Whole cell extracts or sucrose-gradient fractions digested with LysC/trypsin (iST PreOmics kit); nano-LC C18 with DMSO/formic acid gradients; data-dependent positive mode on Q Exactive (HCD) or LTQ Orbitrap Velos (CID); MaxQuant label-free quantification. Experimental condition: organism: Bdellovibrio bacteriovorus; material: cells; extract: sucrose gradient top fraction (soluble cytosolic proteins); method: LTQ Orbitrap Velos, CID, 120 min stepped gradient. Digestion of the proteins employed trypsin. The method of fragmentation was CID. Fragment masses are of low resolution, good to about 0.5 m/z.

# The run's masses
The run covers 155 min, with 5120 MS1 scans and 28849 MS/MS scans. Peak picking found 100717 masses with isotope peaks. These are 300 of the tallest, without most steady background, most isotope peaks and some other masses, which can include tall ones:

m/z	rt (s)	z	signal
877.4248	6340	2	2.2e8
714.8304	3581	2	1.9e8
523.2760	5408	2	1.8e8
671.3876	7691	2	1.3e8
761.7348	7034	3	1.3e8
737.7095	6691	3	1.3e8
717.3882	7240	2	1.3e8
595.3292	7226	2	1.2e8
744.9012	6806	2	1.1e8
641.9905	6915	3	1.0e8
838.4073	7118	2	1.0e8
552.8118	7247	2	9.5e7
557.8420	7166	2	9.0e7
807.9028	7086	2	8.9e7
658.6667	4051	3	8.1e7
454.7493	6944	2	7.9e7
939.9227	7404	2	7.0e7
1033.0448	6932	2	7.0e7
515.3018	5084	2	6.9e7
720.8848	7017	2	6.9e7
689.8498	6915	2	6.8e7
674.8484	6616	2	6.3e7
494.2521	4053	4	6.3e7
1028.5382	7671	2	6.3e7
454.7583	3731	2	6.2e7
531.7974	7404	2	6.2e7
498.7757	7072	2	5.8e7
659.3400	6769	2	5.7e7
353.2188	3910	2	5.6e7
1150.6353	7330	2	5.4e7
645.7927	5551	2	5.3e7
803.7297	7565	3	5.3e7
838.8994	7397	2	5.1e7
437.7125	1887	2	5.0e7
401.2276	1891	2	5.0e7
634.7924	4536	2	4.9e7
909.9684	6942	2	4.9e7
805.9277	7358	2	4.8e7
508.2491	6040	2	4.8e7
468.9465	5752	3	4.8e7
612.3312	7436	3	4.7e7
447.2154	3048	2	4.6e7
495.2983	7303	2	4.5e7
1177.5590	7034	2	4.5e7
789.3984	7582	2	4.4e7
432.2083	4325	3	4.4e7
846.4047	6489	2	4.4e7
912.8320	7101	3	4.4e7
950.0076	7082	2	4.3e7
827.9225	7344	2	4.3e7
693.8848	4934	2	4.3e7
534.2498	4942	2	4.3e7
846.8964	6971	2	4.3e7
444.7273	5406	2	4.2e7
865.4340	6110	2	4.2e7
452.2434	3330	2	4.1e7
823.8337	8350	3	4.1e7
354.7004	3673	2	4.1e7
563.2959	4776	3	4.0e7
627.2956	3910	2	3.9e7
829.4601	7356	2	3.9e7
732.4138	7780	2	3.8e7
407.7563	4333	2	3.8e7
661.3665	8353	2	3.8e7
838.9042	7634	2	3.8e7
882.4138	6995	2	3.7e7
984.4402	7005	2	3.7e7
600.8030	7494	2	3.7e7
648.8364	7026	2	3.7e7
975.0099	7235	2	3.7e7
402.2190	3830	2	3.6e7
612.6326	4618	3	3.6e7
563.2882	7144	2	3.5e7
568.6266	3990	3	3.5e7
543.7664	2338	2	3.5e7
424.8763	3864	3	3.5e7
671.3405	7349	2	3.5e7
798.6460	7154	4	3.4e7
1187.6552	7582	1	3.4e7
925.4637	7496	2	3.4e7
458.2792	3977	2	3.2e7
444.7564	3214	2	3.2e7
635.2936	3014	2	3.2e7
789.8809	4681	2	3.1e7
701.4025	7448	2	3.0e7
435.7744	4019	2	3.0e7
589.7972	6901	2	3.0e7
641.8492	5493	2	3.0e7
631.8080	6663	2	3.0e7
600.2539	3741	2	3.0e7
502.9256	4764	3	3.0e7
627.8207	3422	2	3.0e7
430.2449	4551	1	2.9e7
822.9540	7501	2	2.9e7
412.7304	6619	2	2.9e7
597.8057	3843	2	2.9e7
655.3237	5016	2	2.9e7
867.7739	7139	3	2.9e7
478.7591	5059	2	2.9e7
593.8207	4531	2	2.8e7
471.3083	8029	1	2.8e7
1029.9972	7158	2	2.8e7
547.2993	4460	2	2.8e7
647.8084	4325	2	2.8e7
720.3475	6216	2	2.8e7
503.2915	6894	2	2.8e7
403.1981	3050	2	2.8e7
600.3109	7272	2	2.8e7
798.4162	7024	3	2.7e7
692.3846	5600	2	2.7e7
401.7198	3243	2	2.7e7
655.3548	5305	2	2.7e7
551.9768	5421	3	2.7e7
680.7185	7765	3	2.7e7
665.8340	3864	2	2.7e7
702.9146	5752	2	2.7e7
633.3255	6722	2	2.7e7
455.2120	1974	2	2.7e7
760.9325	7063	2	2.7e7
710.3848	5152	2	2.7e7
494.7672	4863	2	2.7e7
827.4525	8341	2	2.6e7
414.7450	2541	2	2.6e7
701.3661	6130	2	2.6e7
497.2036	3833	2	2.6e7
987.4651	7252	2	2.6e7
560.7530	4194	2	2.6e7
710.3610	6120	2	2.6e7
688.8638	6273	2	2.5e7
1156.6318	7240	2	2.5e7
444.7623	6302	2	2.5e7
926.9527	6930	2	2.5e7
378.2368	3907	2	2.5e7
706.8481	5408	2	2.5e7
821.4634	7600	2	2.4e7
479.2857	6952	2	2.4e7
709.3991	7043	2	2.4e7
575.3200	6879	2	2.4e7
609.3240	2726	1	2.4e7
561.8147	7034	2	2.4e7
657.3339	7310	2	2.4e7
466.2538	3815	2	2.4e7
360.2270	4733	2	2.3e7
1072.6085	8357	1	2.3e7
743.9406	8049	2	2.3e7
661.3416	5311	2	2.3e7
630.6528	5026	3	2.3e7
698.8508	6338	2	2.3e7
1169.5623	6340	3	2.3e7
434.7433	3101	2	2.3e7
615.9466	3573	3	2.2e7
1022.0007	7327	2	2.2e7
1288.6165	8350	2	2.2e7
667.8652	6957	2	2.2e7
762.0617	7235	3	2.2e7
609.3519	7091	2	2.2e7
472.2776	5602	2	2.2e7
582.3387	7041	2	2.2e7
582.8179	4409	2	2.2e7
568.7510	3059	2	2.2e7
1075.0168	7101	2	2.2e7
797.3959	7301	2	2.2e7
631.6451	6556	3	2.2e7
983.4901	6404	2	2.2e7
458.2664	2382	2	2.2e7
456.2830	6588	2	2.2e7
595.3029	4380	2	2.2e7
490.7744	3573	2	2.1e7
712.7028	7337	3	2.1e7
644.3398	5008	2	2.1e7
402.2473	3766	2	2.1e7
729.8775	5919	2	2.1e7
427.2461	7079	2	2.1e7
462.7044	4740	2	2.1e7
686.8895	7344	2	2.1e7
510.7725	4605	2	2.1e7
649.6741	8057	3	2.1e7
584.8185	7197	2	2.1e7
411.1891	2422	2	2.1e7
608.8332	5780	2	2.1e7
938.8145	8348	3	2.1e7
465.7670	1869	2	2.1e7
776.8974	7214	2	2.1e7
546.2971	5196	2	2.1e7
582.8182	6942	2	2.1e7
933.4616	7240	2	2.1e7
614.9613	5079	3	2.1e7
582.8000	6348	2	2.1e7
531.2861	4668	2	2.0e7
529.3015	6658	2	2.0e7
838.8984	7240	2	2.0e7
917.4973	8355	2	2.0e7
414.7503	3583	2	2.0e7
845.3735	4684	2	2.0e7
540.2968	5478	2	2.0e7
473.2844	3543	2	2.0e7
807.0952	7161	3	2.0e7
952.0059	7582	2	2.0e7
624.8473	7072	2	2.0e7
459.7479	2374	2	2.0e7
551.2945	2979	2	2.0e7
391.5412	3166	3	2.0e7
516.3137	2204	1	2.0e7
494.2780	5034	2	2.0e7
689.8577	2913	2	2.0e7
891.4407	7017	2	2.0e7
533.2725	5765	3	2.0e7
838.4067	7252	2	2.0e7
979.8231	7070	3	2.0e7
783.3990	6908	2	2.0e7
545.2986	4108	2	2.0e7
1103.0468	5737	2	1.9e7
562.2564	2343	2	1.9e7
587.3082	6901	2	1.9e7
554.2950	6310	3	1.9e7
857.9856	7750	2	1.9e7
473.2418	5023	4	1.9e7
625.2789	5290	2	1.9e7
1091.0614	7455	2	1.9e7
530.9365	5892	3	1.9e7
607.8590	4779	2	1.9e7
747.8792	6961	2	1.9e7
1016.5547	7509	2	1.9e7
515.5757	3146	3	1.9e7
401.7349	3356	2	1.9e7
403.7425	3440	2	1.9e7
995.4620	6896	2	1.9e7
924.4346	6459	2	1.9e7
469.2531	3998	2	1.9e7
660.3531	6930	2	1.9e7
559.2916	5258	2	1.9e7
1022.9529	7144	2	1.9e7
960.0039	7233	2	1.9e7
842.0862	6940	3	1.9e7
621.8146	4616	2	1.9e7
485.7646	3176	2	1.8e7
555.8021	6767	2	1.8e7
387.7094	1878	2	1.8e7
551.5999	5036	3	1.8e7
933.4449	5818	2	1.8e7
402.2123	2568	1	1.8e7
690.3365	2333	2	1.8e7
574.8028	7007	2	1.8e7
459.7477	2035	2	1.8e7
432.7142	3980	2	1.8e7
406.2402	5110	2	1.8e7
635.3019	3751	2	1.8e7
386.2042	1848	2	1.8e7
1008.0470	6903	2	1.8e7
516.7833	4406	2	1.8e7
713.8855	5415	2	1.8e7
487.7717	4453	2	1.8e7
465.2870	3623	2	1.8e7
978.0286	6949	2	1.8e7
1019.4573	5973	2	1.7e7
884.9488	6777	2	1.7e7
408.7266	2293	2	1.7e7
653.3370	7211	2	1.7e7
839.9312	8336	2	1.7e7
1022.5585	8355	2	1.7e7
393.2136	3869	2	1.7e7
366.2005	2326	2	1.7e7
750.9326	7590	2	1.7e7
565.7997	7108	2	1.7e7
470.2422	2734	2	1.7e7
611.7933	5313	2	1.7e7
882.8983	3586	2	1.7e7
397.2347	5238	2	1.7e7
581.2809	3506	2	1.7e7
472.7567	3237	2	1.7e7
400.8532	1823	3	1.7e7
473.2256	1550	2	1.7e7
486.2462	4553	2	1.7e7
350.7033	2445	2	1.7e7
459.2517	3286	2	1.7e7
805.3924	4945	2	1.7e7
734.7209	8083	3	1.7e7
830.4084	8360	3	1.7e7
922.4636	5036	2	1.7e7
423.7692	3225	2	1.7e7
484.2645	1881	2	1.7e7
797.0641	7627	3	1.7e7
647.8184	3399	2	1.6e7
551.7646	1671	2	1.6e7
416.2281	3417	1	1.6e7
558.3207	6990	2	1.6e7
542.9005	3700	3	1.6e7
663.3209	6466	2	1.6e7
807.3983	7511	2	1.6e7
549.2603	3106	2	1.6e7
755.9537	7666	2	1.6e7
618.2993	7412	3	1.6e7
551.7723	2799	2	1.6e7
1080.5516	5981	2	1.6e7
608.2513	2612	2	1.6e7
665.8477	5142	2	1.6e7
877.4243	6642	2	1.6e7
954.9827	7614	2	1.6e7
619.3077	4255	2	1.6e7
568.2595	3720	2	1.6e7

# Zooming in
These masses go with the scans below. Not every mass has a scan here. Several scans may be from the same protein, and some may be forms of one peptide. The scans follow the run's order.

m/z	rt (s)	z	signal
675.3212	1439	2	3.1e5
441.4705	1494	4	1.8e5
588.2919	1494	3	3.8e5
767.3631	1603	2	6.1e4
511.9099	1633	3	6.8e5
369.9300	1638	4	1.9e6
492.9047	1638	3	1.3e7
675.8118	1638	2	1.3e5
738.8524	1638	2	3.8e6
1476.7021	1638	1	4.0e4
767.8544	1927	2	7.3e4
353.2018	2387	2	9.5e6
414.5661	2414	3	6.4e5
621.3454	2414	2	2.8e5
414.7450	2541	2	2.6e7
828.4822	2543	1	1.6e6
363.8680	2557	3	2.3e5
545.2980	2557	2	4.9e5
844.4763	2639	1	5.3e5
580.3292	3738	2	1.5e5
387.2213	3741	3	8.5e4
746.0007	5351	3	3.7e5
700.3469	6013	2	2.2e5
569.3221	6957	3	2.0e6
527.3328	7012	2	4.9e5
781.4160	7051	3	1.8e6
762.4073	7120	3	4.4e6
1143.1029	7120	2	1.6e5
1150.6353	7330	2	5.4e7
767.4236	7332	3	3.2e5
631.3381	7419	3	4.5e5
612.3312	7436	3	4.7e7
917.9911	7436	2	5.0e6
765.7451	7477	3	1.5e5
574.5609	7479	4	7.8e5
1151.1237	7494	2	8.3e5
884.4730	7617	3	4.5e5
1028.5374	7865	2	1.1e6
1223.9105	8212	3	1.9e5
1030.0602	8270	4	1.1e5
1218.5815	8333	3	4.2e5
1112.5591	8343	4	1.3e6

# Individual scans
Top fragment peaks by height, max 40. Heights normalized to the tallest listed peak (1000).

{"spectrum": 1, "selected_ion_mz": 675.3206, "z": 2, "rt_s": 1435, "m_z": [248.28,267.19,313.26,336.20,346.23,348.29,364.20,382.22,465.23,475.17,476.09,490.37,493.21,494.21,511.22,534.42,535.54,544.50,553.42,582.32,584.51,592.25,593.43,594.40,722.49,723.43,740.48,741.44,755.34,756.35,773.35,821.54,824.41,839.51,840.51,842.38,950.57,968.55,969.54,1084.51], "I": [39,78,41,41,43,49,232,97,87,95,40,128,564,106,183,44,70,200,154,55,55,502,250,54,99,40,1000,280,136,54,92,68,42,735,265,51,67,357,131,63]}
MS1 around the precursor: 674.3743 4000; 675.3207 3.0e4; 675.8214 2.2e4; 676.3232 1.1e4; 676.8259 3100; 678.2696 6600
Assignments:
- 248.28: y2 +TK
- 490.37: y4 +GK(cam)
- 740.48: y6 +YS
- 839.51: y7 +V
- 968.55: y8 +E
- 553.42: y9²⁺ +H
- 382.22: b3 +EDH
- 511.22: b4 +E
- 773.35: b6 +VY
- 722.49: y6-H2O
- 821.54: y7-H2O
- 950.57: y8-H2O
- 544.50: y9-H2O²⁺
- 364.20: b3-H2O
- 493.21: b4-H2O
- 592.25: b5-H2O
- 755.34: b6-H2O
- 842.38: b7-H2O
- 1084.51: b9-H2O
- 582.32: a5
- 494.21: b4-H2O 13C
- 593.43: b5-H2O 13C
- 741.44: y6 13C
- 840.51: y7 13C
- 969.54: y8 13C
First choice: EDHEVYSGK(cam)TK (prob. 0.70)
Protein: Copper-containing nitrite reductase (Bd2608, Q6MK08), if the peptide is right

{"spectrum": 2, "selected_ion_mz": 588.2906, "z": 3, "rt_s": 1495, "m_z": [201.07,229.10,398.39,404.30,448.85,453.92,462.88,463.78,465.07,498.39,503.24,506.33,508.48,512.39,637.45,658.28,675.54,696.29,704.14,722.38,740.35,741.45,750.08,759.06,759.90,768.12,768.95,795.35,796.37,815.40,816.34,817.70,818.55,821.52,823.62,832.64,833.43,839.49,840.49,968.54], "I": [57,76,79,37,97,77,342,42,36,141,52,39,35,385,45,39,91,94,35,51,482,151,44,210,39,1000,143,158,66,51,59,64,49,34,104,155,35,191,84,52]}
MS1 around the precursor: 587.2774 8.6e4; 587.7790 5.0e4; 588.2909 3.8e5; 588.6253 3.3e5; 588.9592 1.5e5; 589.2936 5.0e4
Assignments:
- 740.35: y6
- 839.49: y7 +V
- 968.54: y8 +E
- 675.54: y11²⁺ +EDH
- 768.12: y13²⁺ +GK
- 832.64: y14²⁺ +E
- 229.10: b2 +VE
- 658.28: b6
- 795.35: b7 +H
- 398.39: b7²⁺
- 462.88: b8²⁺ +E
- 512.39: b9²⁺ +V
- 637.45: b11²⁺ +YS
- 722.38: y6-H2O
- 821.52: y7-H2O
- 823.62: y14-H2O²⁺
- 503.24: b9-H2O²⁺
- 201.07: a2
- 741.45: y6 13C
- 796.37: b7 13C
- 840.49: y7 13C
First choice: VEGKEDHEVYSGK(cam)TK (prob. 0.65) or VEGKEDHEVYSGKTK(cam) (prob. 0.05)
The peaks do not settle the modification site.
Protein: Copper-containing nitrite reductase (Bd2608, Q6MK08), if the peptide is right

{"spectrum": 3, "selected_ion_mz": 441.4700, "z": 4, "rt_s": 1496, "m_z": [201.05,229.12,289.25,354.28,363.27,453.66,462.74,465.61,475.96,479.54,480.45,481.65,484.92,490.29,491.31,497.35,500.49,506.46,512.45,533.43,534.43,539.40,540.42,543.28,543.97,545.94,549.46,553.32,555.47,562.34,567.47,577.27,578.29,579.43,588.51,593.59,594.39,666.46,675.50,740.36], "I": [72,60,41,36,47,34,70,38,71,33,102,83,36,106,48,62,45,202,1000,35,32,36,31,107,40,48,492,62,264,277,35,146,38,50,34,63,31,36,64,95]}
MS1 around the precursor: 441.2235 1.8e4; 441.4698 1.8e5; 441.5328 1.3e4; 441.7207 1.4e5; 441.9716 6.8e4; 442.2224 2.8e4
Assignments:
- 490.29: y4
- 577.27: y5 +S
- 740.36: y6 +Y
- 484.92: y8²⁺ +EV
- 553.32: y9²⁺ +H
- 675.50: y11²⁺ +ED
- 555.47: y14³⁺ +EGK
- 229.12: b2 +VE
- 543.28: b5 +GKE
- 462.74: b8²⁺ +DHE
- 549.46: y14-H2O³⁺
- 201.05: a2
- 512.45: b9²⁺ or y13³⁺
- 578.29: y5 13C
First choice: VEGKEDHEVYSGK(cam)TK (prob. 0.65) or VEGKEDHEVYSGKTK(cam) (prob. 0.05)
The peaks do not settle the modification site.
Protein: Copper-containing nitrite reductase (Bd2608, Q6MK08), if the peptide is right

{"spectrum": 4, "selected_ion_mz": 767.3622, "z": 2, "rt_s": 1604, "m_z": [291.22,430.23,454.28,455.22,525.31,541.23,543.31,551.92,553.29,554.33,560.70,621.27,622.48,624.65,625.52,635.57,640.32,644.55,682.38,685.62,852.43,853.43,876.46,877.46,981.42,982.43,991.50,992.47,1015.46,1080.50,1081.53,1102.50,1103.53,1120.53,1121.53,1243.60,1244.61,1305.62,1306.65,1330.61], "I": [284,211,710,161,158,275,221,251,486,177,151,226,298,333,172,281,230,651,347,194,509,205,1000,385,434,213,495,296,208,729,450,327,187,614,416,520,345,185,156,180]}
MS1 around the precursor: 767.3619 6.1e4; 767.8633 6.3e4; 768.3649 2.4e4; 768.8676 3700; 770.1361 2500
Assignments:
- 291.22: y3 +SGK
- 454.28: y4 +Y
- 553.29: y5 +V
- 682.38: y6 +E
- 876.46: y7 +H(cam)
- 991.50: y8 +D
- 1120.53: y9 +E
- 560.70: y9²⁺
- 1305.62: y11 +GK
- 543.31: b5
- 852.43: b7 +DH(cam)
- 981.42: b8 +E
- 1080.50: b9 +V
- 1243.60: b10 +Y
- 622.48: b10²⁺
- 1330.61: b11 +S
- 551.92: y9-H2O²⁺
- 525.31: b5-H2O
- 640.32: b6-H2O
- 455.22: y4 13C
- 554.33: y5 13C
- 853.43: b7 13C
- 877.46: y7 13C
- 982.43: b8 13C
- 992.47: y8 13C
- 1081.53: b9 13C
- 1121.53: y9 13C
- 1244.61: b10 13C
- 1306.65: y11 13C
First choice: VEGKEDH(cam)EVYSGK (prob. 0.75)
Protein: Copper-containing nitrite reductase (Bd2608, Q6MK08), if the peptide is right

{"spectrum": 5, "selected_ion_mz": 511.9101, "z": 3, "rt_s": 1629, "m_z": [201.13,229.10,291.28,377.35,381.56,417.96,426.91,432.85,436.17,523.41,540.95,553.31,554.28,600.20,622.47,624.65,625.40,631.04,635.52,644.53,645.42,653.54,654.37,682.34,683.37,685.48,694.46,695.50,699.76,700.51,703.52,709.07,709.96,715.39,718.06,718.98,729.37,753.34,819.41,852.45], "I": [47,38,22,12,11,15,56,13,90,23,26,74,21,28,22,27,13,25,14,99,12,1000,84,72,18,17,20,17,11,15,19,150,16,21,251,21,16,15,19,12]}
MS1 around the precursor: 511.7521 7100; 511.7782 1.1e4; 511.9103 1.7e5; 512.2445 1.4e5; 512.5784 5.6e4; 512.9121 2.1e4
Assignments:
- 291.28: y3 +SGK
- 553.31: y5 +VY
- 682.34: y6 +E
- 819.41: y7 +H
- 653.54: y11²⁺
- 718.06: y12²⁺ +E
- 229.10: b2 +VE
- 600.20: b5 +GK(cam)E
- 715.39: b6 +D
- 426.91: b7²⁺ +H
- 540.95: b9²⁺ +EV
- 622.47: b10²⁺ +Y
- 694.46: b12²⁺ +SG
- 523.41: y9-H2O²⁺
- 644.53: y11-H2O²⁺
- 709.07: y12-H2O²⁺
- 201.13: a2
- 436.17: y11³⁺ or y4-H2O
- 554.28: y5 13C
- 683.37: y6 13C
First choice: VEGK(cam)EDHEVYSGK (prob. 0.65) or VEGKE(cam)DHEVYSGK (prob. 0.05)
The peaks do not settle the modification site.
Protein: Copper-containing nitrite reductase (Bd2608, Q6MK08), if the peptide is right

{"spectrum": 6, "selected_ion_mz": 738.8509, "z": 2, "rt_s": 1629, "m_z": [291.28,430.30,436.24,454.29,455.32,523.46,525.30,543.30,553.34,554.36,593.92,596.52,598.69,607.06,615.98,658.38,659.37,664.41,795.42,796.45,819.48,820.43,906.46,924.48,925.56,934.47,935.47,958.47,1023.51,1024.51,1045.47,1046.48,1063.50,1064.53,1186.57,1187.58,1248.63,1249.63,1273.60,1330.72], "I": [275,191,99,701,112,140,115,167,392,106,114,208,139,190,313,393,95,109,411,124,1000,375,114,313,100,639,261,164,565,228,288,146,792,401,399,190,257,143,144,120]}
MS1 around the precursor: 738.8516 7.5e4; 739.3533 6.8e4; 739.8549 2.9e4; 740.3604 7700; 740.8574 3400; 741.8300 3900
Assignments:
- 291.28: y3 +SGK
- 454.29: y4 +Y
- 553.34: y5 +V
- 819.48: y7 +HE
- 934.47: y8 +D
- 1063.50: y9 +E
- 596.52: y10²⁺ +K
- 1248.63: y11 +G
- 543.30: b5
- 658.38: b6 +D
- 795.42: b7 +H
- 924.48: b8 +E
- 1023.51: b9 +V
- 1186.57: b10 +Y
- 593.92: b10²⁺
- 1273.60: b11 +S
- 1330.72: b12 +G
- 436.24: y4-H2O
- 664.41: y6-H2O
- 1045.47: y9-H2O
- 523.46: y9-H2O²⁺
- 615.98: y11-H2O²⁺
- 525.30: b5-H2O
- 906.46: b8-H2O
- 455.32: y4 13C
- 554.36: y5 13C
- 659.37: b6 13C
- 796.45: b7 13C
- 820.43: y7 13C
- 925.56: b8 13C
- 935.47: y8 13C
- 1024.51: b9 13C
- 1064.53: y9 13C
- 1187.58: b10 13C
- 1249.63: y11 13C
First choice: VEGKEDHEVYSGK (prob. 0.99)
Protein: Copper-containing nitrite reductase (Bd2608, Q6MK08)

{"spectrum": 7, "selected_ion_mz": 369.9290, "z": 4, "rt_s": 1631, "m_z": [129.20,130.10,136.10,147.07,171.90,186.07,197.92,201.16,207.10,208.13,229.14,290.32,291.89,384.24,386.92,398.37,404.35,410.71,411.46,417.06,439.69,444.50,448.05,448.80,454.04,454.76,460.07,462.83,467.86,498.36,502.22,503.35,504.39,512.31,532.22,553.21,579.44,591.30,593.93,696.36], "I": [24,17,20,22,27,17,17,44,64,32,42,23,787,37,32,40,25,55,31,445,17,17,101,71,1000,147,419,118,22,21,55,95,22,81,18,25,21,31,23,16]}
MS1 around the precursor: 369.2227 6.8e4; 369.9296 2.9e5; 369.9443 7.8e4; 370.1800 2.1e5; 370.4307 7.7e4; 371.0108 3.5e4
Same neutral mass as scan 6, in a different charge state and at about the same time. The peaks in common include scan 6's b10²⁺, y4 and y5.
Assignments:
- 147.07: y1 +K
- 454.04: y4 +YSG
- 553.21: y5 +V
- 467.86: y8²⁺ +DHE
- 417.06: y11³⁺ +GKE
- 460.07: y12³⁺ +E
- 229.14: b2 +VE
- 398.37: b7²⁺
- 462.83: b8²⁺ +E
- 512.31: b9²⁺ +V
- 593.93: b10²⁺ +Y
- 503.35: b9-H2O²⁺
- 201.16: a2
- 136.10: immonium Y
First choice: VEGKEDHEVYSGK (prob. 0.99)
Protein: Copper-containing nitrite reductase (Bd2608, Q6MK08)

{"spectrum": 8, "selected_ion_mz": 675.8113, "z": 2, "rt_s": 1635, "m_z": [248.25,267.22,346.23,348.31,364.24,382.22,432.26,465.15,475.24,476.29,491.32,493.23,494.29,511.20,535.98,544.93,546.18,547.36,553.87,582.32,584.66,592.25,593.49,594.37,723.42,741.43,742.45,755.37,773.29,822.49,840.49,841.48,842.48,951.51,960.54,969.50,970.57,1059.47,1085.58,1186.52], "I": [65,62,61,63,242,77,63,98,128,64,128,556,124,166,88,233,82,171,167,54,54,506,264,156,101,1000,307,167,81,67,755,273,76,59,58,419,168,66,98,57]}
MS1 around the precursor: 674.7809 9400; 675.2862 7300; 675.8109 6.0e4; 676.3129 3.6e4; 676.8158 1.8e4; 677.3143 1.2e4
Assignments:
- 248.25: y2 +TK
- 491.32: y4 +GK(cm)
- 741.43: y6 +YS
- 840.49: y7 +V
- 969.50: y8 +E
- 553.87: y9²⁺ +H
- 382.22: b3 +EDH
- 511.20: b4 +E
- 773.29: b6 +VY
- 723.42: y6-H2O
- 822.49: y7-H2O
- 951.51: y8-H2O
- 544.93: y9-H2O²⁺
- 364.24: b3-H2O
- 493.23: b4-H2O
- 592.25: b5-H2O
- 755.37: b6-H2O
- 1085.58: b9-H2O
- 1186.52: b10-H2O
- 582.32: a5
- 494.29: b4-H2O 13C
- 742.45: y6 13C
- 841.48: y7 13C
- 970.57: y8 13C
First choice: EDHEVYSGK(cm)TK (prob. 0.75)
Protein: Copper-containing nitrite reductase (Bd2608, Q6MK08), if the peptide is right

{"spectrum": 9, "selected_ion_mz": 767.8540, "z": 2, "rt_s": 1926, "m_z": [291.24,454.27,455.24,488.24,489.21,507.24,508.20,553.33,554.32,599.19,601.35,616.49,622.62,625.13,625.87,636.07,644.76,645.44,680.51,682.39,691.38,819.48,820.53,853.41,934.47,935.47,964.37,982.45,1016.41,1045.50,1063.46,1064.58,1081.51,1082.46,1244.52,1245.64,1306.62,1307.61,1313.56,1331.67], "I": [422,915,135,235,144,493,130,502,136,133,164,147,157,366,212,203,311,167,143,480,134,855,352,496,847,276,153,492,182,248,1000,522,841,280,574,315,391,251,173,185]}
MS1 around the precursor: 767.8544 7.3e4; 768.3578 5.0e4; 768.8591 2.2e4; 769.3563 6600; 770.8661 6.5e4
Relative to scan 6, the neutral mass is about 58.01 Da heavier. Shared peaks include that scan's y3, y4, y5, y7, y8 and y9. Shifted by that mass: that scan's b5 to 601.35, b7 to 853.41, b8 to 982.45, b9 to 1081.51, b10 to 1244.52.
Assignments:
- 291.24: y3 +SGK
- 454.27: y4 +Y
- 553.33: y5 +V
- 682.39: y6 +E
- 819.48: y7 +H
- 934.47: y8 +D
- 1063.46: y9 +E
- 1306.62: y11 +GK(cm)
- 601.35: b5
- 853.41: b7 +DH
- 982.45: b8 +E
- 1081.51: b9 +V
- 1244.52: b10 +Y
- 1331.67: b11 +S
- 1045.50: y9-H2O
- 616.49: y10-H2O²⁺
- 964.37: b8-H2O
- 1313.56: b11-H2O
- 554.32: y5 13C
- 820.53: y7 13C
- 935.47: y8 13C
- 1064.58: y9 13C
- 1082.46: b9 13C
- 1245.64: b10 13C
- 1307.61: y11 13C
First choice: VEGK(cm)EDHEVYSGK (prob. 0.75)
Protein: Copper-containing nitrite reductase (Bd2608, Q6MK08), if the peptide is right

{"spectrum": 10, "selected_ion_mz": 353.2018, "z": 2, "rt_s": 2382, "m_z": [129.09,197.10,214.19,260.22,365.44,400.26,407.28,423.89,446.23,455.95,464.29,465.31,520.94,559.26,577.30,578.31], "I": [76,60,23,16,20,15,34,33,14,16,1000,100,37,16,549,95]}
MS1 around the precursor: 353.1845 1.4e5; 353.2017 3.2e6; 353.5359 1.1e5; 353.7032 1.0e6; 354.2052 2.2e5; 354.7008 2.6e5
Assignments:
- 260.22: y2 +LK
- 407.28: y3 +M(ox)
- 464.29: y4 +G
- 577.30: y5 +I
- 559.26: b6
- 214.19: a3
- 465.31: y4 13C
- 578.31: y5 13C
First choice: GAIGM(ox)LK (prob. 0.70) or GALGM(ox)LK (prob. 0.30)
The sequence fits with Ile and with Leu.
Protein: Copper-containing nitrite reductase (Bd2608, Q6MK08)

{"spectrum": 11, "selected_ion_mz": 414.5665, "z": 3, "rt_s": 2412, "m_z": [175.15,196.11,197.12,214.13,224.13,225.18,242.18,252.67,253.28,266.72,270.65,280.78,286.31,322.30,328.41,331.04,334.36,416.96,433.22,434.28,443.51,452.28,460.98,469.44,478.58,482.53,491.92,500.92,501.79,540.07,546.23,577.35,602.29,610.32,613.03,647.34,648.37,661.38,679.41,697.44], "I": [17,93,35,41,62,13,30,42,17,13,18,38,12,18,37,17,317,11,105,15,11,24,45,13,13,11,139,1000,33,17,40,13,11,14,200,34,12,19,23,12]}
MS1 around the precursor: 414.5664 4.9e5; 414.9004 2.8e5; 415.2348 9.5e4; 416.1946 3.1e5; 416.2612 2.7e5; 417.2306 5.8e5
Assignments:
- 433.22: y3 +EER
- 546.23: y4 +L
- 647.34: y5 +T
- 452.28: y7²⁺ +AK(cam)
- 500.92: y8²⁺ +P
- 334.36: y8³⁺
- 242.18: b2 +QI
- 491.92: y8-H2O²⁺
- 224.13: b2-H2O
- 679.41: b6-NH3
- 460.98: b8-H2O²⁺
- 214.13: a2
- 434.28: y3 13C
- 648.37: y5 13C
First choice: QIPAK(cam)TLEER (prob. 0.90)
Protein: Copper-containing nitrite reductase (Bd2608, Q6MK08)

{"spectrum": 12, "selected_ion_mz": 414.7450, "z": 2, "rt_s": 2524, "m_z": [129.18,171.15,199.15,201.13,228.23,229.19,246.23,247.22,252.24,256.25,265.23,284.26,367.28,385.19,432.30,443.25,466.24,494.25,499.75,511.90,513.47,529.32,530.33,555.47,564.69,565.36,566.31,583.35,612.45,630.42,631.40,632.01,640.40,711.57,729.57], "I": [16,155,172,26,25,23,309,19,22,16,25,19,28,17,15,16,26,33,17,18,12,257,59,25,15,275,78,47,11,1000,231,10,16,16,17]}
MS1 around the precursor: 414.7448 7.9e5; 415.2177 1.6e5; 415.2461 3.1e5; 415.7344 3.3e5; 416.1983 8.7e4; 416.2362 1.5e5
Assignments:
- 246.23: y2 +VK
- 529.32: y5 +PAD
- 265.23: y5²⁺
- 630.42: y6 +T
- 199.15: b2 +VV
- 583.35: b6
- 228.23: y2-H2O
- 565.36: b6-H2O
- 171.15: a2
- 530.33: y5 13C
- 566.31: b6-H2O 13C
- 631.40: y6 13C
First choice: VVTPADVK (prob. 0.99)
Protein: Copper-containing nitrite reductase (Bd2608, Q6MK08)

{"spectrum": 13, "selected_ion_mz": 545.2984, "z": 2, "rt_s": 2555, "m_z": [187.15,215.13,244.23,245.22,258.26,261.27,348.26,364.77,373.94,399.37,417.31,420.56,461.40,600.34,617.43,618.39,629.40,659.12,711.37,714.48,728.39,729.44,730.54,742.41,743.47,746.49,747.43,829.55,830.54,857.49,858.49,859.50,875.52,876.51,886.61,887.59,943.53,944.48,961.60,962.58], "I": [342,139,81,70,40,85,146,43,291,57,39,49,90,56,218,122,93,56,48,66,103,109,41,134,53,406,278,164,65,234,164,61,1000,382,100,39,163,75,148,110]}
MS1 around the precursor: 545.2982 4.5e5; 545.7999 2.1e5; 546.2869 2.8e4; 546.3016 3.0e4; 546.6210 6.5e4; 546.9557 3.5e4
Assignments:
- 261.27: y3 +GGK
- 348.26: y4 +S
- 461.40: y5 +L
- 617.43: y6 +R
- 746.49: y7 +E
- 373.94: y7²⁺
- 875.52: y8 +E
- 215.13: b2 +TL
- 629.40: b5 +EER
- 742.41: b6 +L
- 829.55: b7 +S
- 886.61: b8 +G
- 943.53: b9 +G
- 244.23: y3-NH3
- 600.34: y6-NH3
- 728.39: y7-H2O
- 729.44: y7-NH3
- 364.77: y7-H2O²⁺
- 857.49: y8-H2O
- 187.15: a2
- 714.48: a6
- 730.54: y7-NH3 13C
- 743.47: b6 13C
- 830.54: b7 13C
- 858.49: y8-H2O 13C
- 876.51: y8 13C
- 887.59: b8 13C
- 944.48: b9 13C
First choice: TLEERLSGGK (prob. 0.99)
Protein: Copper-containing nitrite reductase (Bd2608, Q6MK08)

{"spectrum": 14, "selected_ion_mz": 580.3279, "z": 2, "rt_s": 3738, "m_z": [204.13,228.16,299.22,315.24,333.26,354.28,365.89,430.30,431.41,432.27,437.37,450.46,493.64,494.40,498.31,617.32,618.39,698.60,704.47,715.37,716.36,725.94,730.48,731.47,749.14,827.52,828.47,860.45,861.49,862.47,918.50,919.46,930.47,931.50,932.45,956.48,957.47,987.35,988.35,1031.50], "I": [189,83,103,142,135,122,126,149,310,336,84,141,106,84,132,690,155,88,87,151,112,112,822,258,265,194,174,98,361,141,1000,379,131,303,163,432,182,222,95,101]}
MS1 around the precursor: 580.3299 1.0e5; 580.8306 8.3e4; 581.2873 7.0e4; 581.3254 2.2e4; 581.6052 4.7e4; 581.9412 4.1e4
Assignments:
- 204.13: y2 +GK
- 333.26: y3 +E
- 432.27: y4 +V
- 617.32: y5 +K(cam)
- 730.48: y6 +L
- 365.89: y6²⁺
- 861.49: y7 +M
- 431.41: y7²⁺
- 918.50: y8 +G
- 1031.50: y9 +I
- 299.22: b4
- 430.30: b5 +M
- 827.52: b8 +LK(cam)V
- 956.48: b9 +E
- 315.24: y3-H2O
- 618.39: y5 13C
- 731.47: y6 13C
- 862.47: y7 13C
- 919.46: y8 13C
- 957.47: b9 13C
First choice: GAIGMLK(cam)VEGK (prob. 0.90)
Protein: Copper-containing nitrite reductase (Bd2608, Q6MK08)

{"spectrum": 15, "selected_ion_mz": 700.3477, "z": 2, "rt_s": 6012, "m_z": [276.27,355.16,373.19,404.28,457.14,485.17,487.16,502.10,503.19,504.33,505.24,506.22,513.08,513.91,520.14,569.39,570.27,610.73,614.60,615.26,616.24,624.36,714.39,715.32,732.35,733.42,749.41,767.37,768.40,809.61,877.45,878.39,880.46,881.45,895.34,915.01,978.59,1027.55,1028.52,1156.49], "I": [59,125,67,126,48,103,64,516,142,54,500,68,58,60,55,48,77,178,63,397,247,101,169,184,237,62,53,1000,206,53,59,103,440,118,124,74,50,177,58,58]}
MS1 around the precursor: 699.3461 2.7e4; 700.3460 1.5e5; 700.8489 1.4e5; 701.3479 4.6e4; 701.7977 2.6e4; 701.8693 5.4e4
Assignments:
- 276.27: y2 +TR
- 404.28: y3 +Q
- 505.24: y4 +T
- 767.37: y6 +VY
- 880.46: y7 +L
- 1027.55: y8 +F
- 1156.49: y9 +E
- 373.19: b3 +ENE
- 520.14: b4 +F
- 732.35: b6 +LV
- 895.34: b7 +Y
- 487.16: y4-H2O
- 749.41: y6-H2O
- 355.16: b3-H2O
- 502.10: b4-H2O
- 615.26: b5-H2O
- 714.39: b6-H2O
- 715.32: b6-NH3
- 877.45: b7-H2O
- 878.39: b7-NH3
- 978.59: b8-H2O
- 506.22: y4 13C
- 733.42: b6 13C
- 768.40: y6 13C
- 881.45: y7 13C
- 1028.52: y8 13C
First choice: ENEFLVYTQTR (prob. 0.99)
Protein: Uncharacterized protein (Bd1601, Q6MMM5)

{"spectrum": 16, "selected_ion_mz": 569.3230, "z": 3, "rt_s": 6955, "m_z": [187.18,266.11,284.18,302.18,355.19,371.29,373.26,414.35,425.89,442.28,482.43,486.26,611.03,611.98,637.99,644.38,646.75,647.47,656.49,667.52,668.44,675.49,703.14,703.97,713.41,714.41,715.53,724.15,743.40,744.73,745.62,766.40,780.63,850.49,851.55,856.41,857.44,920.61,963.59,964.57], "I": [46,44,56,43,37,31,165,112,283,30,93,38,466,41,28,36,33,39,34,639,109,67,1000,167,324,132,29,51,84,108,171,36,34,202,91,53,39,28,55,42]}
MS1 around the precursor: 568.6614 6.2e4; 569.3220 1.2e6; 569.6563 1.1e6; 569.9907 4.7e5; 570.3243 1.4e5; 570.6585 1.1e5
Assignments:
- 414.35: y4
- 656.49: y6 +LE
- 713.41: y7 +G
- 850.49: y8 +H
- 425.89: y8²⁺
- 963.59: y9 +I
- 482.43: y9²⁺
- 611.03: y12²⁺ +SAV
- 667.52: y13²⁺ +I
- 703.14: y14²⁺ +A
- 302.18: b2 +DK(cm)
- 373.26: b3 +A
- 187.18: b3²⁺
- 486.26: b4 +I
- 644.38: b6 +SA
- 743.40: b7 +V
- 856.41: b8 +I
- 675.49: b13²⁺
- 724.15: b14²⁺ +P
- 780.63: b15²⁺ +I
- 637.99: b12-H2O²⁺
- 714.41: y7 13C
- 851.55: y8 13C
- 964.57: y9 13C
First choice: DK(cm)AISAVIHGLEGPIK (prob. 0.75)
Protein: Copper-containing nitrite reductase (Bd2608, Q6MK08), if the peptide is right

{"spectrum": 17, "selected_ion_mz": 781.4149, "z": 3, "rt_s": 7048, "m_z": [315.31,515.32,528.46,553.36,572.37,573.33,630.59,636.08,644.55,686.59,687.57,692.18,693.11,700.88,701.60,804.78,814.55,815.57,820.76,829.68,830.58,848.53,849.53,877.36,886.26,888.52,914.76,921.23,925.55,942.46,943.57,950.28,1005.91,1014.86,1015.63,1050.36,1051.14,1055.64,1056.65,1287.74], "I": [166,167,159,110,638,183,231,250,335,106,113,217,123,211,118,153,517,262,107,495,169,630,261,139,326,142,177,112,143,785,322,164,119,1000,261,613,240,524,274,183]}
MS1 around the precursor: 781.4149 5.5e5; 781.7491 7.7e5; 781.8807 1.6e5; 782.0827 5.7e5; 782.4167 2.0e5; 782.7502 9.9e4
Assignments:
- 315.31: y3 +APK
- 515.32: y5 +AE
- 814.55: y8 +EIG
- 942.46: y9 +Q
- 1055.64: y10 +I
- 528.46: y10²⁺
- 804.78: y16²⁺
- 848.53: b7
- 1287.74: b12
- 644.55: b12²⁺
- 700.88: b13²⁺ +I
- 829.68: b15²⁺ +QE
- 914.76: b17²⁺ +IG
- 950.28: b18²⁺ +A
- 1014.86: b19²⁺ +E
- 1050.36: b20²⁺ +A
- 925.55: y9-NH3
- 692.18: b13-H2O²⁺
- 572.37: y6 or b5
- 886.26: y17²⁺ or b16²⁺
- 815.57: y8 13C
- 849.53: b7 13C
- 943.57: y9 13C
- 1056.65: y10 13C
First choice: TK(cam)DGIYLPEGGVIQEIGAEAPK (prob. 0.65) or TKD(cam)GIYLPEGGVIQEIGAEAPK (prob. 0.05)
The peaks do not settle the modification site.
Protein: Copper-containing nitrite reductase (Bd2608, Q6MK08), if the peptide is right

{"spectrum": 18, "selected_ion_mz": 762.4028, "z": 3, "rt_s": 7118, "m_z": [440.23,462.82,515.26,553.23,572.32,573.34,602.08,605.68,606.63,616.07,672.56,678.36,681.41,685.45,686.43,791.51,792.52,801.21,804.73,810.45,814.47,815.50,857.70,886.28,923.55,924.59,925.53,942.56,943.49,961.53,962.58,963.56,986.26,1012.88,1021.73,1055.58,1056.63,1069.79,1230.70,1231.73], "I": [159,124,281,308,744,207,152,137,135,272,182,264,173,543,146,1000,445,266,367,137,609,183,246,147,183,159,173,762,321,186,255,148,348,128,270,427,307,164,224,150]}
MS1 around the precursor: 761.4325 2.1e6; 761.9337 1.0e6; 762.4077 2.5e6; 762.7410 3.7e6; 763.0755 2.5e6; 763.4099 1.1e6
Assignments:
- 572.32: y6
- 685.45: y7 +I
- 814.47: y8 +E
- 942.56: y9 +Q
- 1055.58: y10 +I
- 804.73: y16²⁺
- 678.36: b6
- 791.51: b7 +L
- 1230.70: b12
- 616.07: b12²⁺
- 672.56: b13²⁺ +I
- 801.21: b15²⁺ +QE
- 857.70: b16²⁺ +I
- 986.26: b19²⁺ +GAE
- 1021.73: b20²⁺ +A
- 925.53: y9-NH3
- 515.26: y5 or b5
- 886.28: y17²⁺ or b17²⁺
- 573.34: y6 13C
- 686.43: y7 13C
- 792.52: b7 13C
- 815.50: y8 13C
- 943.49: y9 13C
- 1056.63: y10 13C
- 1231.73: b12 13C
First choice: TKDGIYLPEGGVIQEIGAEAPK (prob. 0.99)
Protein: Copper-containing nitrite reductase (Bd2608, Q6MK08)

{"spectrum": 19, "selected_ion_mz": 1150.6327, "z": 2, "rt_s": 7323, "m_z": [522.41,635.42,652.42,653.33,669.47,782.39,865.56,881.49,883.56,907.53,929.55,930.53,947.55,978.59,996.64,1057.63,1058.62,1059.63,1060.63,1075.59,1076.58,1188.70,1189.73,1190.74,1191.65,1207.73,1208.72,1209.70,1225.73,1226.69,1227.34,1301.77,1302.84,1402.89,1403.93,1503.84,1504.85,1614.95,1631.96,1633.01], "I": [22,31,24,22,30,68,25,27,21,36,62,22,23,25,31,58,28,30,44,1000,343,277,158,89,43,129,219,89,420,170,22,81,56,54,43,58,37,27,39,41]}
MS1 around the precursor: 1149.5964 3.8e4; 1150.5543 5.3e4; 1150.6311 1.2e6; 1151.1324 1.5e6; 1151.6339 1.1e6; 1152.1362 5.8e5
Assignments:
- 522.41: y4
- 635.42: y5 +I
- 907.53: y9
- 978.59: y10 +A
- 1075.59: y11 +P
- 1188.70: y12 +I
- 1301.77: y13 +L
- 1402.89: y14 +T
- 1503.84: y15 +T
- 1631.96: y16 +Q
- 669.47: b6
- 1225.73: b11
- 1057.63: y11-H2O
- 1614.95: y16-NH3
- 652.42: b6-NH3
- 881.49: b8-NH3
- 1207.73: b11-H2O
- 1208.72: b11-NH3
- 1076.58: y11 13C
- 1189.73: y12 13C
- 1209.70: b11-NH3 13C
- 1226.69: b11 13C
- 1302.84: y13 13C
- 1403.93: y14 13C
- 1504.85: y15 13C
- 1633.01: y16 13C
First choice: LVNENVQTTLIPAGGSAIVEFK (prob. 0.99)
Protein: Copper-containing nitrite reductase (Bd2608, Q6MK08)

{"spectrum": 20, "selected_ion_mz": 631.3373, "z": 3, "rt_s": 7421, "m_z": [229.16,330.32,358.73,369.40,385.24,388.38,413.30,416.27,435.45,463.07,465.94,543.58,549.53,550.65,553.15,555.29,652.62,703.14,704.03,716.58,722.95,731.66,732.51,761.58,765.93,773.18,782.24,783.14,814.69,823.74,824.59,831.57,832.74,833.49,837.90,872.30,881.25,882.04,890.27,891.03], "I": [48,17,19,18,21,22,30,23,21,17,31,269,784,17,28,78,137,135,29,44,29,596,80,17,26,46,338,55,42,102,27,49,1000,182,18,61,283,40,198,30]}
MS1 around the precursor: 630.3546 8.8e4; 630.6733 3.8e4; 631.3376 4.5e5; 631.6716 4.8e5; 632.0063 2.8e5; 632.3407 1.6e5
Assignments:
- 435.45: y3 +IFR
- 716.58: y5 +H(cam)S
- 465.94: y7²⁺ +VD
- 652.62: y10²⁺ +FIL
- 703.14: y11²⁺ +T
- 731.66: y12²⁺ +G
- 782.24: y13²⁺ +T
- 832.74: y14²⁺ +T
- 890.27: y15²⁺ +D
- 229.16: b2 +LD
- 330.32: b3 +T
- 823.74: y14-H2O²⁺
- 549.53: y14-H2O³⁺
- 881.25: y15-H2O²⁺
- 413.30: b4-H2O
First choice: LDTTGTFILVDH(cam)SIFR (prob. 0.70)
Protein: Copper-containing nitrite reductase (Bd2608, Q6MK08), if the peptide is right

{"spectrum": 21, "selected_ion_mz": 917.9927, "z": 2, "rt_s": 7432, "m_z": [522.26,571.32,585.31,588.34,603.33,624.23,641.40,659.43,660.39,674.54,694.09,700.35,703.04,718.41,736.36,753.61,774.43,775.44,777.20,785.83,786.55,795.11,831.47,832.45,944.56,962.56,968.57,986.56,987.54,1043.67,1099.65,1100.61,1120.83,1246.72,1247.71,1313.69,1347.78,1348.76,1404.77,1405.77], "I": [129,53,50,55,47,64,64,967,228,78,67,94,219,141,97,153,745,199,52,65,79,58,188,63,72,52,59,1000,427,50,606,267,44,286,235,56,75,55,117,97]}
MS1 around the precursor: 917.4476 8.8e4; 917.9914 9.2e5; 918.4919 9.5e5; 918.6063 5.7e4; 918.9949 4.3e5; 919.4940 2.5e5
Assignments:
- 522.26: y4
- 659.43: y5 +H
- 774.43: y6 +D
- 986.56: y8 +LV
- 1099.65: y9 +I
- 1246.72: y10 +F
- 1347.78: y11 +T
- 674.54: y11²⁺
- 1404.77: y12 +G
- 703.04: y12²⁺
- 753.61: y13²⁺ +T
- 736.36: b7
- 962.56: b9 +IL
- 1313.69: b12 +VDH
- 641.40: y5-H2O
- 968.57: y8-H2O
- 694.09: y12-H2O²⁺
- 795.11: y14-H2O²⁺
- 571.32: b6-H2O
- 718.41: b7-H2O
- 831.47: b8-H2O
- 944.56: b9-H2O
- 1043.67: b10-H2O
- 660.39: y5 13C
- 775.44: y6 13C
- 987.54: y8 13C
- 1100.61: y9 13C
- 1247.71: y10 13C
- 1348.76: y11 13C
- 1405.77: y12 13C
First choice: LDTTGTFILVDHSIFR (prob. 0.99)
Protein: Copper-containing nitrite reductase (Bd2608, Q6MK08)

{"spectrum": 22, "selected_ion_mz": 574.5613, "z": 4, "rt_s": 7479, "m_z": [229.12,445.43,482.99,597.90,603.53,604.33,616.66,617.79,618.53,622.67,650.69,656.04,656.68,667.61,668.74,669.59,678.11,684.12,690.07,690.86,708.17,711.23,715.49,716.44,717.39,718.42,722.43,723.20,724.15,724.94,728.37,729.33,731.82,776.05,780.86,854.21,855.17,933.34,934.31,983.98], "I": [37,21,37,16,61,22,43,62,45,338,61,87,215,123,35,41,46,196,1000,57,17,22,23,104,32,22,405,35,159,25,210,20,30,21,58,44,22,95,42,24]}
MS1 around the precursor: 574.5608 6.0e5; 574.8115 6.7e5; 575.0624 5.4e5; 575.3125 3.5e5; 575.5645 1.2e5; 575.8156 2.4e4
Assignments:
- 617.79: y10²⁺
- 667.61: y11²⁺ +V
- 724.15: y12²⁺ +L
- 854.21: y14²⁺ +FI
- 933.34: y16²⁺ +GT
- 622.67: y16³⁺
- 656.04: y17³⁺ +T
- 690.07: y18³⁺ +T
- 728.37: y19³⁺ +D
- 229.12: b2 +LD
- 684.12: y18-H2O³⁺ or y18-NH3³⁺
- 722.43: y19-H2O³⁺ or y19-NH3³⁺
First choice: LDTTGTFILVDHSIFRAFNK (prob. 0.99)
Protein: Copper-containing nitrite reductase (Bd2608, Q6MK08)

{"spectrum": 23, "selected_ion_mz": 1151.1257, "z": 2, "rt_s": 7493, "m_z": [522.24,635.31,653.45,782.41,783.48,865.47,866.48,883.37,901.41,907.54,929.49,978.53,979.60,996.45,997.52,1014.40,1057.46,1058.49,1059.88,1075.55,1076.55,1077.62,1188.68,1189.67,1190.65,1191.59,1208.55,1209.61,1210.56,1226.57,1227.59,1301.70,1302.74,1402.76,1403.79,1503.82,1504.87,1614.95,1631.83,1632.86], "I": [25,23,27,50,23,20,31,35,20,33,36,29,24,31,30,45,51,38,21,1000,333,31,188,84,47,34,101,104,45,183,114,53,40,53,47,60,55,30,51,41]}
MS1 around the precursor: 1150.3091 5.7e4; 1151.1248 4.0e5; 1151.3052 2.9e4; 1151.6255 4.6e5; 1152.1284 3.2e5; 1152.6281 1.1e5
Against scan 19, the neutral mass is about 0.99 Da heavier. Shared peaks include scan 19's y9, y10, y11, y12, y13, y14, y15 and y16.
Assignments:
- 522.24: y4
- 635.31: y5 +I
- 907.54: y9
- 978.53: y10 +A
- 1075.55: y11 +P
- 1188.68: y12 +I
- 1301.70: y13 +L
- 1402.76: y14 +T
- 1503.82: y15 +T
- 1631.83: y16 +Q
- 1226.57: b11
- 1057.46: y11-H2O
- 1614.95: y16-NH3
- 1208.55: b11-H2O
- 1209.61: b11-NH3
- 1076.55: y11 13C
- 1189.67: y12 13C
- 1210.56: b11-NH3 13C
- 1227.59: b11 13C
- 1302.74: y13 13C
- 1403.79: y14 13C
- 1504.87: y15 13C
- 1632.86: y16 13C
First choice: LVN(deam)ENVQTTLIPAGGSAIVEFK (prob. 0.50) or LVNEN(deam)VQTTLIPAGGSAIVEFK (prob. 0.25) or LVNENVQ(deam)TTLIPAGGSAIVEFK (prob. 0.15)
The peaks do not settle the modification site.
Protein: Copper-containing nitrite reductase (Bd2608, Q6MK08)

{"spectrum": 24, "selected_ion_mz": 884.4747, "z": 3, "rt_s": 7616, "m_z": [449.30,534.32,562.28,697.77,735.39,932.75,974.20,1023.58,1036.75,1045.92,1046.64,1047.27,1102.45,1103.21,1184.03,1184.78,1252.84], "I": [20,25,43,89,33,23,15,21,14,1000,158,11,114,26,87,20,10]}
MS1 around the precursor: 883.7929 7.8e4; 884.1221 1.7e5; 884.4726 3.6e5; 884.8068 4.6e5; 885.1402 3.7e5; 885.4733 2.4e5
Assignments:
- 932.75: y18²⁺
- 1045.92: y20²⁺ +PE
- 697.77: y20³⁺
- 1102.45: y21²⁺ +L
- 735.39: y21³⁺
- 1184.03: y22²⁺ +Y
- 449.30: b4
- 562.28: b5 +L
- 534.32: a5
First choice: DGIYLPEGGVIQEIGAEAPK(cm)QIPAK (prob. 0.30)
Protein: Copper-containing nitrite reductase (Bd2608, Q6MK08), if the peptide is right

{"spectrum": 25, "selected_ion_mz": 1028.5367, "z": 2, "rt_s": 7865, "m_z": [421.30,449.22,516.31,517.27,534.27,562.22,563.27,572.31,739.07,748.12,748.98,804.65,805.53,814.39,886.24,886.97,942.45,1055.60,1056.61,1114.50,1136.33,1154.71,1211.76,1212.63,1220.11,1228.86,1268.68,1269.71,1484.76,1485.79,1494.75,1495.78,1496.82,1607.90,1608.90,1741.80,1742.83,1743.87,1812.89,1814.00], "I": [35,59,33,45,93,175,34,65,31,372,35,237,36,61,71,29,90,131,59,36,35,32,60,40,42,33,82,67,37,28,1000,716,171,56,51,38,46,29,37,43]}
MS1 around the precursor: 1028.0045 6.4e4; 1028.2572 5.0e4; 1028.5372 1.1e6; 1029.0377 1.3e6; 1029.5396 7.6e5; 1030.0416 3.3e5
Against scan 18, this peptide measures about 229.13 Da lighter. Shared peaks include scan 18's y6, y8, y9, y10 and y16²⁺. Moved by the same mass: that scan's b6 to 449.22 (b4 here), b7 to 562.22 (b5 here).
Assignments:
- 572.31: y6
- 814.39: y8 +EI
- 942.45: y9 +Q
- 1055.60: y10 +I
- 1154.71: y11 +V
- 1211.76: y12 +G
- 1268.68: y13 +G
- 1494.75: y15 +PE
- 748.12: y15²⁺
- 1607.90: y16 +L
- 804.65: y16²⁺
- 886.24: y17²⁺ +Y
- 449.22: b4
- 562.22: b5 +L
- 1114.50: b11
- 1484.76: b14 +QEI
- 1741.80: b17 +GAE
- 1812.89: b18 +A
- 739.07: y15-H2O²⁺
- 421.30: a4
- 534.27: a5
- 563.27: b5 13C
- 1056.61: y10 13C
- 1212.63: y12 13C
- 1269.71: y13 13C
- 1485.79: b14 13C
- 1495.78: y15 13C
- 1608.90: y16 13C
- 1742.83: b17 13C
- 1814.00: b18 13C
First choice: DGIYLPEGGVIQEIGAEAPK (prob. 0.99)
Protein: Copper-containing nitrite reductase (Bd2608, Q6MK08)

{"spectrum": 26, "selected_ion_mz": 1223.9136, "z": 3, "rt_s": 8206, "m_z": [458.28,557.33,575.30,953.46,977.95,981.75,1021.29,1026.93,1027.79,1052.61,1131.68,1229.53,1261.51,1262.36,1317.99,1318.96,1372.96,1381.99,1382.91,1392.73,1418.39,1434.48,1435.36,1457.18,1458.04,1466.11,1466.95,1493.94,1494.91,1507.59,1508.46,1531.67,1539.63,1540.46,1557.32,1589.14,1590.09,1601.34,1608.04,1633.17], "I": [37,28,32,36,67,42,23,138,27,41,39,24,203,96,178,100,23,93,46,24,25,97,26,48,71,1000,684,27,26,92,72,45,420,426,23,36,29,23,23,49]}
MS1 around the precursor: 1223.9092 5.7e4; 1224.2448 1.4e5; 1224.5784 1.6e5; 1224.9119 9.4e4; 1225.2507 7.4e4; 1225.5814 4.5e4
Assignments:
- 953.46: y8
- 1229.53: y10 +IY
- 1392.73: y11 +Y
- 1493.94: y12 +T
- 981.75: y17²⁺
- 1261.51: y22²⁺
- 1317.99: y23²⁺ +I
- 1381.99: y24²⁺ +Q
- 1466.11: y26²⁺ +PA
- 1539.63: y27²⁺ +M(ox)
- 1026.93: y27³⁺
- 458.28: y4-H2O
- 1494.91: y12 13C
First choice: EYNSVM(ox)PAQILSDEDAANVLTYIYSM(ox)WGNSKK (prob. 0.90)
Protein: Copper-containing nitrite reductase (Bd2608, Q6MK08)

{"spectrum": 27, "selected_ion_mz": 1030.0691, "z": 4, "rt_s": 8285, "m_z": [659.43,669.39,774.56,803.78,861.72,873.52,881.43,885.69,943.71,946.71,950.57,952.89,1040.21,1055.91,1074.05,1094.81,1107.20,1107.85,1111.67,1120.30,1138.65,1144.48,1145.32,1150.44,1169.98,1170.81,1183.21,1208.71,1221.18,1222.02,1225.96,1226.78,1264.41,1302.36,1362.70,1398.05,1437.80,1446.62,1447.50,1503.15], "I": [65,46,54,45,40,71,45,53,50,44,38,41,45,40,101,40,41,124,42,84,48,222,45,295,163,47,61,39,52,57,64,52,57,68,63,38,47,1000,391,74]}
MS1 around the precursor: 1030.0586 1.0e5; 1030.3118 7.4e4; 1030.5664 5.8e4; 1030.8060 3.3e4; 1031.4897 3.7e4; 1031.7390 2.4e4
Assignments:
- 659.43: y5
- 774.56: y6 +D
- 873.52: y7 +V
- 861.72: y15²⁺
- 1120.30: y19²⁺
- 1169.98: y20²⁺ +V
- 1398.05: y26²⁺
- 1446.62: y27²⁺ +P
- 1503.15: y28²⁺ +I
- 1074.05: y30³⁺ +TL
- 1150.44: y32³⁺ +QT
- 669.39: b6
- 1225.96: b11
- 1208.71: b11-NH3
- 1226.78: b11 13C
First choice: LVNENVQTTLIPAGGSAIVEFKLDTTGTFILVDHSIFR isolated at M+1 (prob. 0.75)
Protein: Copper-containing nitrite reductase (Bd2608, Q6MK08), if the peptide is right

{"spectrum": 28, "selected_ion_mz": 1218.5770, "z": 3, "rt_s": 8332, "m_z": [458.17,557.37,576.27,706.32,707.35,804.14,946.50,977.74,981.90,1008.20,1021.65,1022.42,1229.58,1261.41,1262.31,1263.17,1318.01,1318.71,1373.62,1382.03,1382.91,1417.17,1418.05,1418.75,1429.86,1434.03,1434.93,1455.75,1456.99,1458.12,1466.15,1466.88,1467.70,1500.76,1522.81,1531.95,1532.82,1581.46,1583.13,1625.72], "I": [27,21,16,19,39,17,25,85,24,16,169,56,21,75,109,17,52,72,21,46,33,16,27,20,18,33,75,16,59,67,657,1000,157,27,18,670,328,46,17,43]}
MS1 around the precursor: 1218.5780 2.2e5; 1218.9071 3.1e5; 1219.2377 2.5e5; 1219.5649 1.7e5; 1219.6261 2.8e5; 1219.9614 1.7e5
Against scan 26, this peptide measures about 16.01 Da lighter. Shared peaks include scan 26's y17²⁺, y23²⁺, y24²⁺ and y26²⁺. Moved by the same mass, divided by the ion's charge: that scan's y27³⁺ to 1021.65.
Assignments:
- 981.90: y17²⁺
- 1318.01: y23²⁺
- 1382.03: y24²⁺ +Q
- 1466.15: y26²⁺ +PA
- 977.74: y26³⁺
- 1021.65: y27³⁺ +M
- 458.17: y4-H2O
- 707.35: b6-NH3
First choice: EYNSVMPAQILSDEDAANVLTYIYSM(ox)WGNSKK (prob. 0.90)
Protein: Copper-containing nitrite reductase (Bd2608, Q6MK08)

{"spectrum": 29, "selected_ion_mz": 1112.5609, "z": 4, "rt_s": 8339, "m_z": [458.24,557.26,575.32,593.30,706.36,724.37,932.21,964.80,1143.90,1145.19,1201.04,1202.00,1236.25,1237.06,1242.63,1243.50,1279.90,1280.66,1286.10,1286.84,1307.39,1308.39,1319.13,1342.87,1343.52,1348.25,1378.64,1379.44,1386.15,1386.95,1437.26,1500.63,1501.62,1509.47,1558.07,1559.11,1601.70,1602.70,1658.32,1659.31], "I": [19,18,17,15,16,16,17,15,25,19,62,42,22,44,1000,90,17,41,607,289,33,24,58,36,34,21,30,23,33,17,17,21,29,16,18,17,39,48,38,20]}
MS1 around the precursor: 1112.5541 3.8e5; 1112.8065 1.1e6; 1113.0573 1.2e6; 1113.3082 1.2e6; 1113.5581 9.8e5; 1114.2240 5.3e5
Assignments:
- 1201.04: y21²⁺
- 1307.39: y23²⁺ +NV
- 1378.64: y25²⁺ +AA
- 1500.63: y27²⁺ +ED
- 1601.70: y29²⁺ +SD
- 1658.32: y30²⁺ +L
- 593.30: b5
- 1286.10: y35³⁺ or y12
First choice: EYNSVMPAQILSDEDAANVLTYIYSMWGNSKKVVTPADVK (prob. 0.90)
Protein: Copper-containing nitrite reductase (Bd2608, Q6MK08)

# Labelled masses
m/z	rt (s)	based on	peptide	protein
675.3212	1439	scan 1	EDHEVYSGK(cam)TK (uncertain)	Copper-containing nitrite reductase (Q6MK08), if the peptide is right
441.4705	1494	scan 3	VEGKEDHEVYSGK(cam)TK (uncertain)	Copper-containing nitrite reductase (Q6MK08), if the peptide is right
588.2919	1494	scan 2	VEGKEDHEVYSGK(cam)TK (uncertain)	Copper-containing nitrite reductase (Q6MK08), if the peptide is right
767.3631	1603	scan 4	VEGKEDH(cam)EVYSGK (uncertain)	Copper-containing nitrite reductase (Q6MK08), if the peptide is right
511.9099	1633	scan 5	VEGK(cam)EDHEVYSGK (uncertain)	Copper-containing nitrite reductase (Q6MK08), if the peptide is right
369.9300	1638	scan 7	VEGKEDHEVYSGK	Copper-containing nitrite reductase (Q6MK08)
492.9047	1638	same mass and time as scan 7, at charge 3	VEGKEDHEVYSGK	Copper-containing nitrite reductase (Q6MK08)
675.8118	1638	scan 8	EDHEVYSGK(cm)TK (uncertain)	Copper-containing nitrite reductase (Q6MK08), if the peptide is right
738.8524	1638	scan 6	VEGKEDHEVYSGK	Copper-containing nitrite reductase (Q6MK08)
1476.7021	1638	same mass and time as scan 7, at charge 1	VEGKEDHEVYSGK	Copper-containing nitrite reductase (Q6MK08)
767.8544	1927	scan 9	VEGK(cm)EDHEVYSGK (uncertain)	Copper-containing nitrite reductase (Q6MK08), if the peptide is right
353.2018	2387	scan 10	GAIGM(ox)LK (I or L uncertain)	Copper-containing nitrite reductase (Q6MK08)
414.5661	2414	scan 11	QIPAK(cam)TLEER	Copper-containing nitrite reductase (Q6MK08)
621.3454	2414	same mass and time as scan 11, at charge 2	QIPAK(cam)TLEER	Copper-containing nitrite reductase (Q6MK08)
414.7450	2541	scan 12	VVTPADVK	Copper-containing nitrite reductase (Q6MK08)
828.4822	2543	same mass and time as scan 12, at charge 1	VVTPADVK	Copper-containing nitrite reductase (Q6MK08)
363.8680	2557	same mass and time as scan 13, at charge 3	TLEERLSGGK	Copper-containing nitrite reductase (Q6MK08)
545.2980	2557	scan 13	TLEERLSGGK	Copper-containing nitrite reductase (Q6MK08)
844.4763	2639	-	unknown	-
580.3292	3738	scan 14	GAIGMLK(cam)VEGK	Copper-containing nitrite reductase (Q6MK08)
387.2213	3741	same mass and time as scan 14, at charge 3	GAIGMLK(cam)VEGK	Copper-containing nitrite reductase (Q6MK08)
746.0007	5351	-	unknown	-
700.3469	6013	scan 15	ENEFLVYTQTR	Uncharacterized protein (Q6MMM5)
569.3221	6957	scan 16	DK(cm)AISAVIHGLEGPIK (uncertain)	Copper-containing nitrite reductase (Q6MK08), if the peptide is right
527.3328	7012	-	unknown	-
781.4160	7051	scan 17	TK(cam)DGIYLPEGGVIQEIGAEAPK (uncertain)	Copper-containing nitrite reductase (Q6MK08), if the peptide is right
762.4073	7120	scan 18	TKDGIYLPEGGVIQEIGAEAPK	Copper-containing nitrite reductase (Q6MK08)
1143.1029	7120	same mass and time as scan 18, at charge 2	TKDGIYLPEGGVIQEIGAEAPK	Copper-containing nitrite reductase (Q6MK08)
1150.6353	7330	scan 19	LVNENVQTTLIPAGGSAIVEFK	Copper-containing nitrite reductase (Q6MK08)
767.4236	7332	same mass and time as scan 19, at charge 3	LVNENVQTTLIPAGGSAIVEFK	Copper-containing nitrite reductase (Q6MK08)
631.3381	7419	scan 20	LDTTGTFILVDH(cam)SIFR (uncertain)	Copper-containing nitrite reductase (Q6MK08), if the peptide is right
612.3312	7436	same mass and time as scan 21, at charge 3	LDTTGTFILVDHSIFR	Copper-containing nitrite reductase (Q6MK08)
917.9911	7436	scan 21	LDTTGTFILVDHSIFR	Copper-containing nitrite reductase (Q6MK08)
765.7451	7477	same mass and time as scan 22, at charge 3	LDTTGTFILVDHSIFRAFNK	Copper-containing nitrite reductase (Q6MK08)
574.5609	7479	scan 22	LDTTGTFILVDHSIFRAFNK	Copper-containing nitrite reductase (Q6MK08)
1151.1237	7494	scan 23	LVN(deam)ENVQTTLIPAGGSAIVEFK (site uncertain)	Copper-containing nitrite reductase (Q6MK08)
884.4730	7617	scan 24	DGIYLPEGGVIQEIGAEAPK(cm)QIPAK (only a guess)	Copper-containing nitrite reductase (Q6MK08), if the peptide is right
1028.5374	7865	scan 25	DGIYLPEGGVIQEIGAEAPK	Copper-containing nitrite reductase (Q6MK08)
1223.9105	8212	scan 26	EYNSVM(ox)PAQILSDEDAANVLTYIYSM(ox)WGNSKK	Copper-containing nitrite reductase (Q6MK08)
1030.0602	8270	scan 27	LVNENVQTTLIPAGGSAIVEFKLDTTGTFILVDHSIFR isolated at M+1 (uncertain)	Copper-containing nitrite reductase (Q6MK08), if the peptide is right
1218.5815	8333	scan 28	EYNSVMPAQILSDEDAANVLTYIYSM(ox)WGNSKK	Copper-containing nitrite reductase (Q6MK08)
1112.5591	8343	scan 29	EYNSVMPAQILSDEDAANVLTYIYSMWGNSKKVVTPADVK	Copper-containing nitrite reductase (Q6MK08)

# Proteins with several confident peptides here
- Scans 6, 7, 10, 11, 12, 13, 14, 18, 19, 21, 22, 23, 25, 26, 28 and 29: 13 peptides of Copper-containing nitrite reductase (Bd2608, Q6MK08). These scans cover residues 271-369 and 424-463 of its 471 residues. Scans 1, 2, 3, 4, 5, 8, 9, 16, 17, 20, 24 and 27 may belong here too.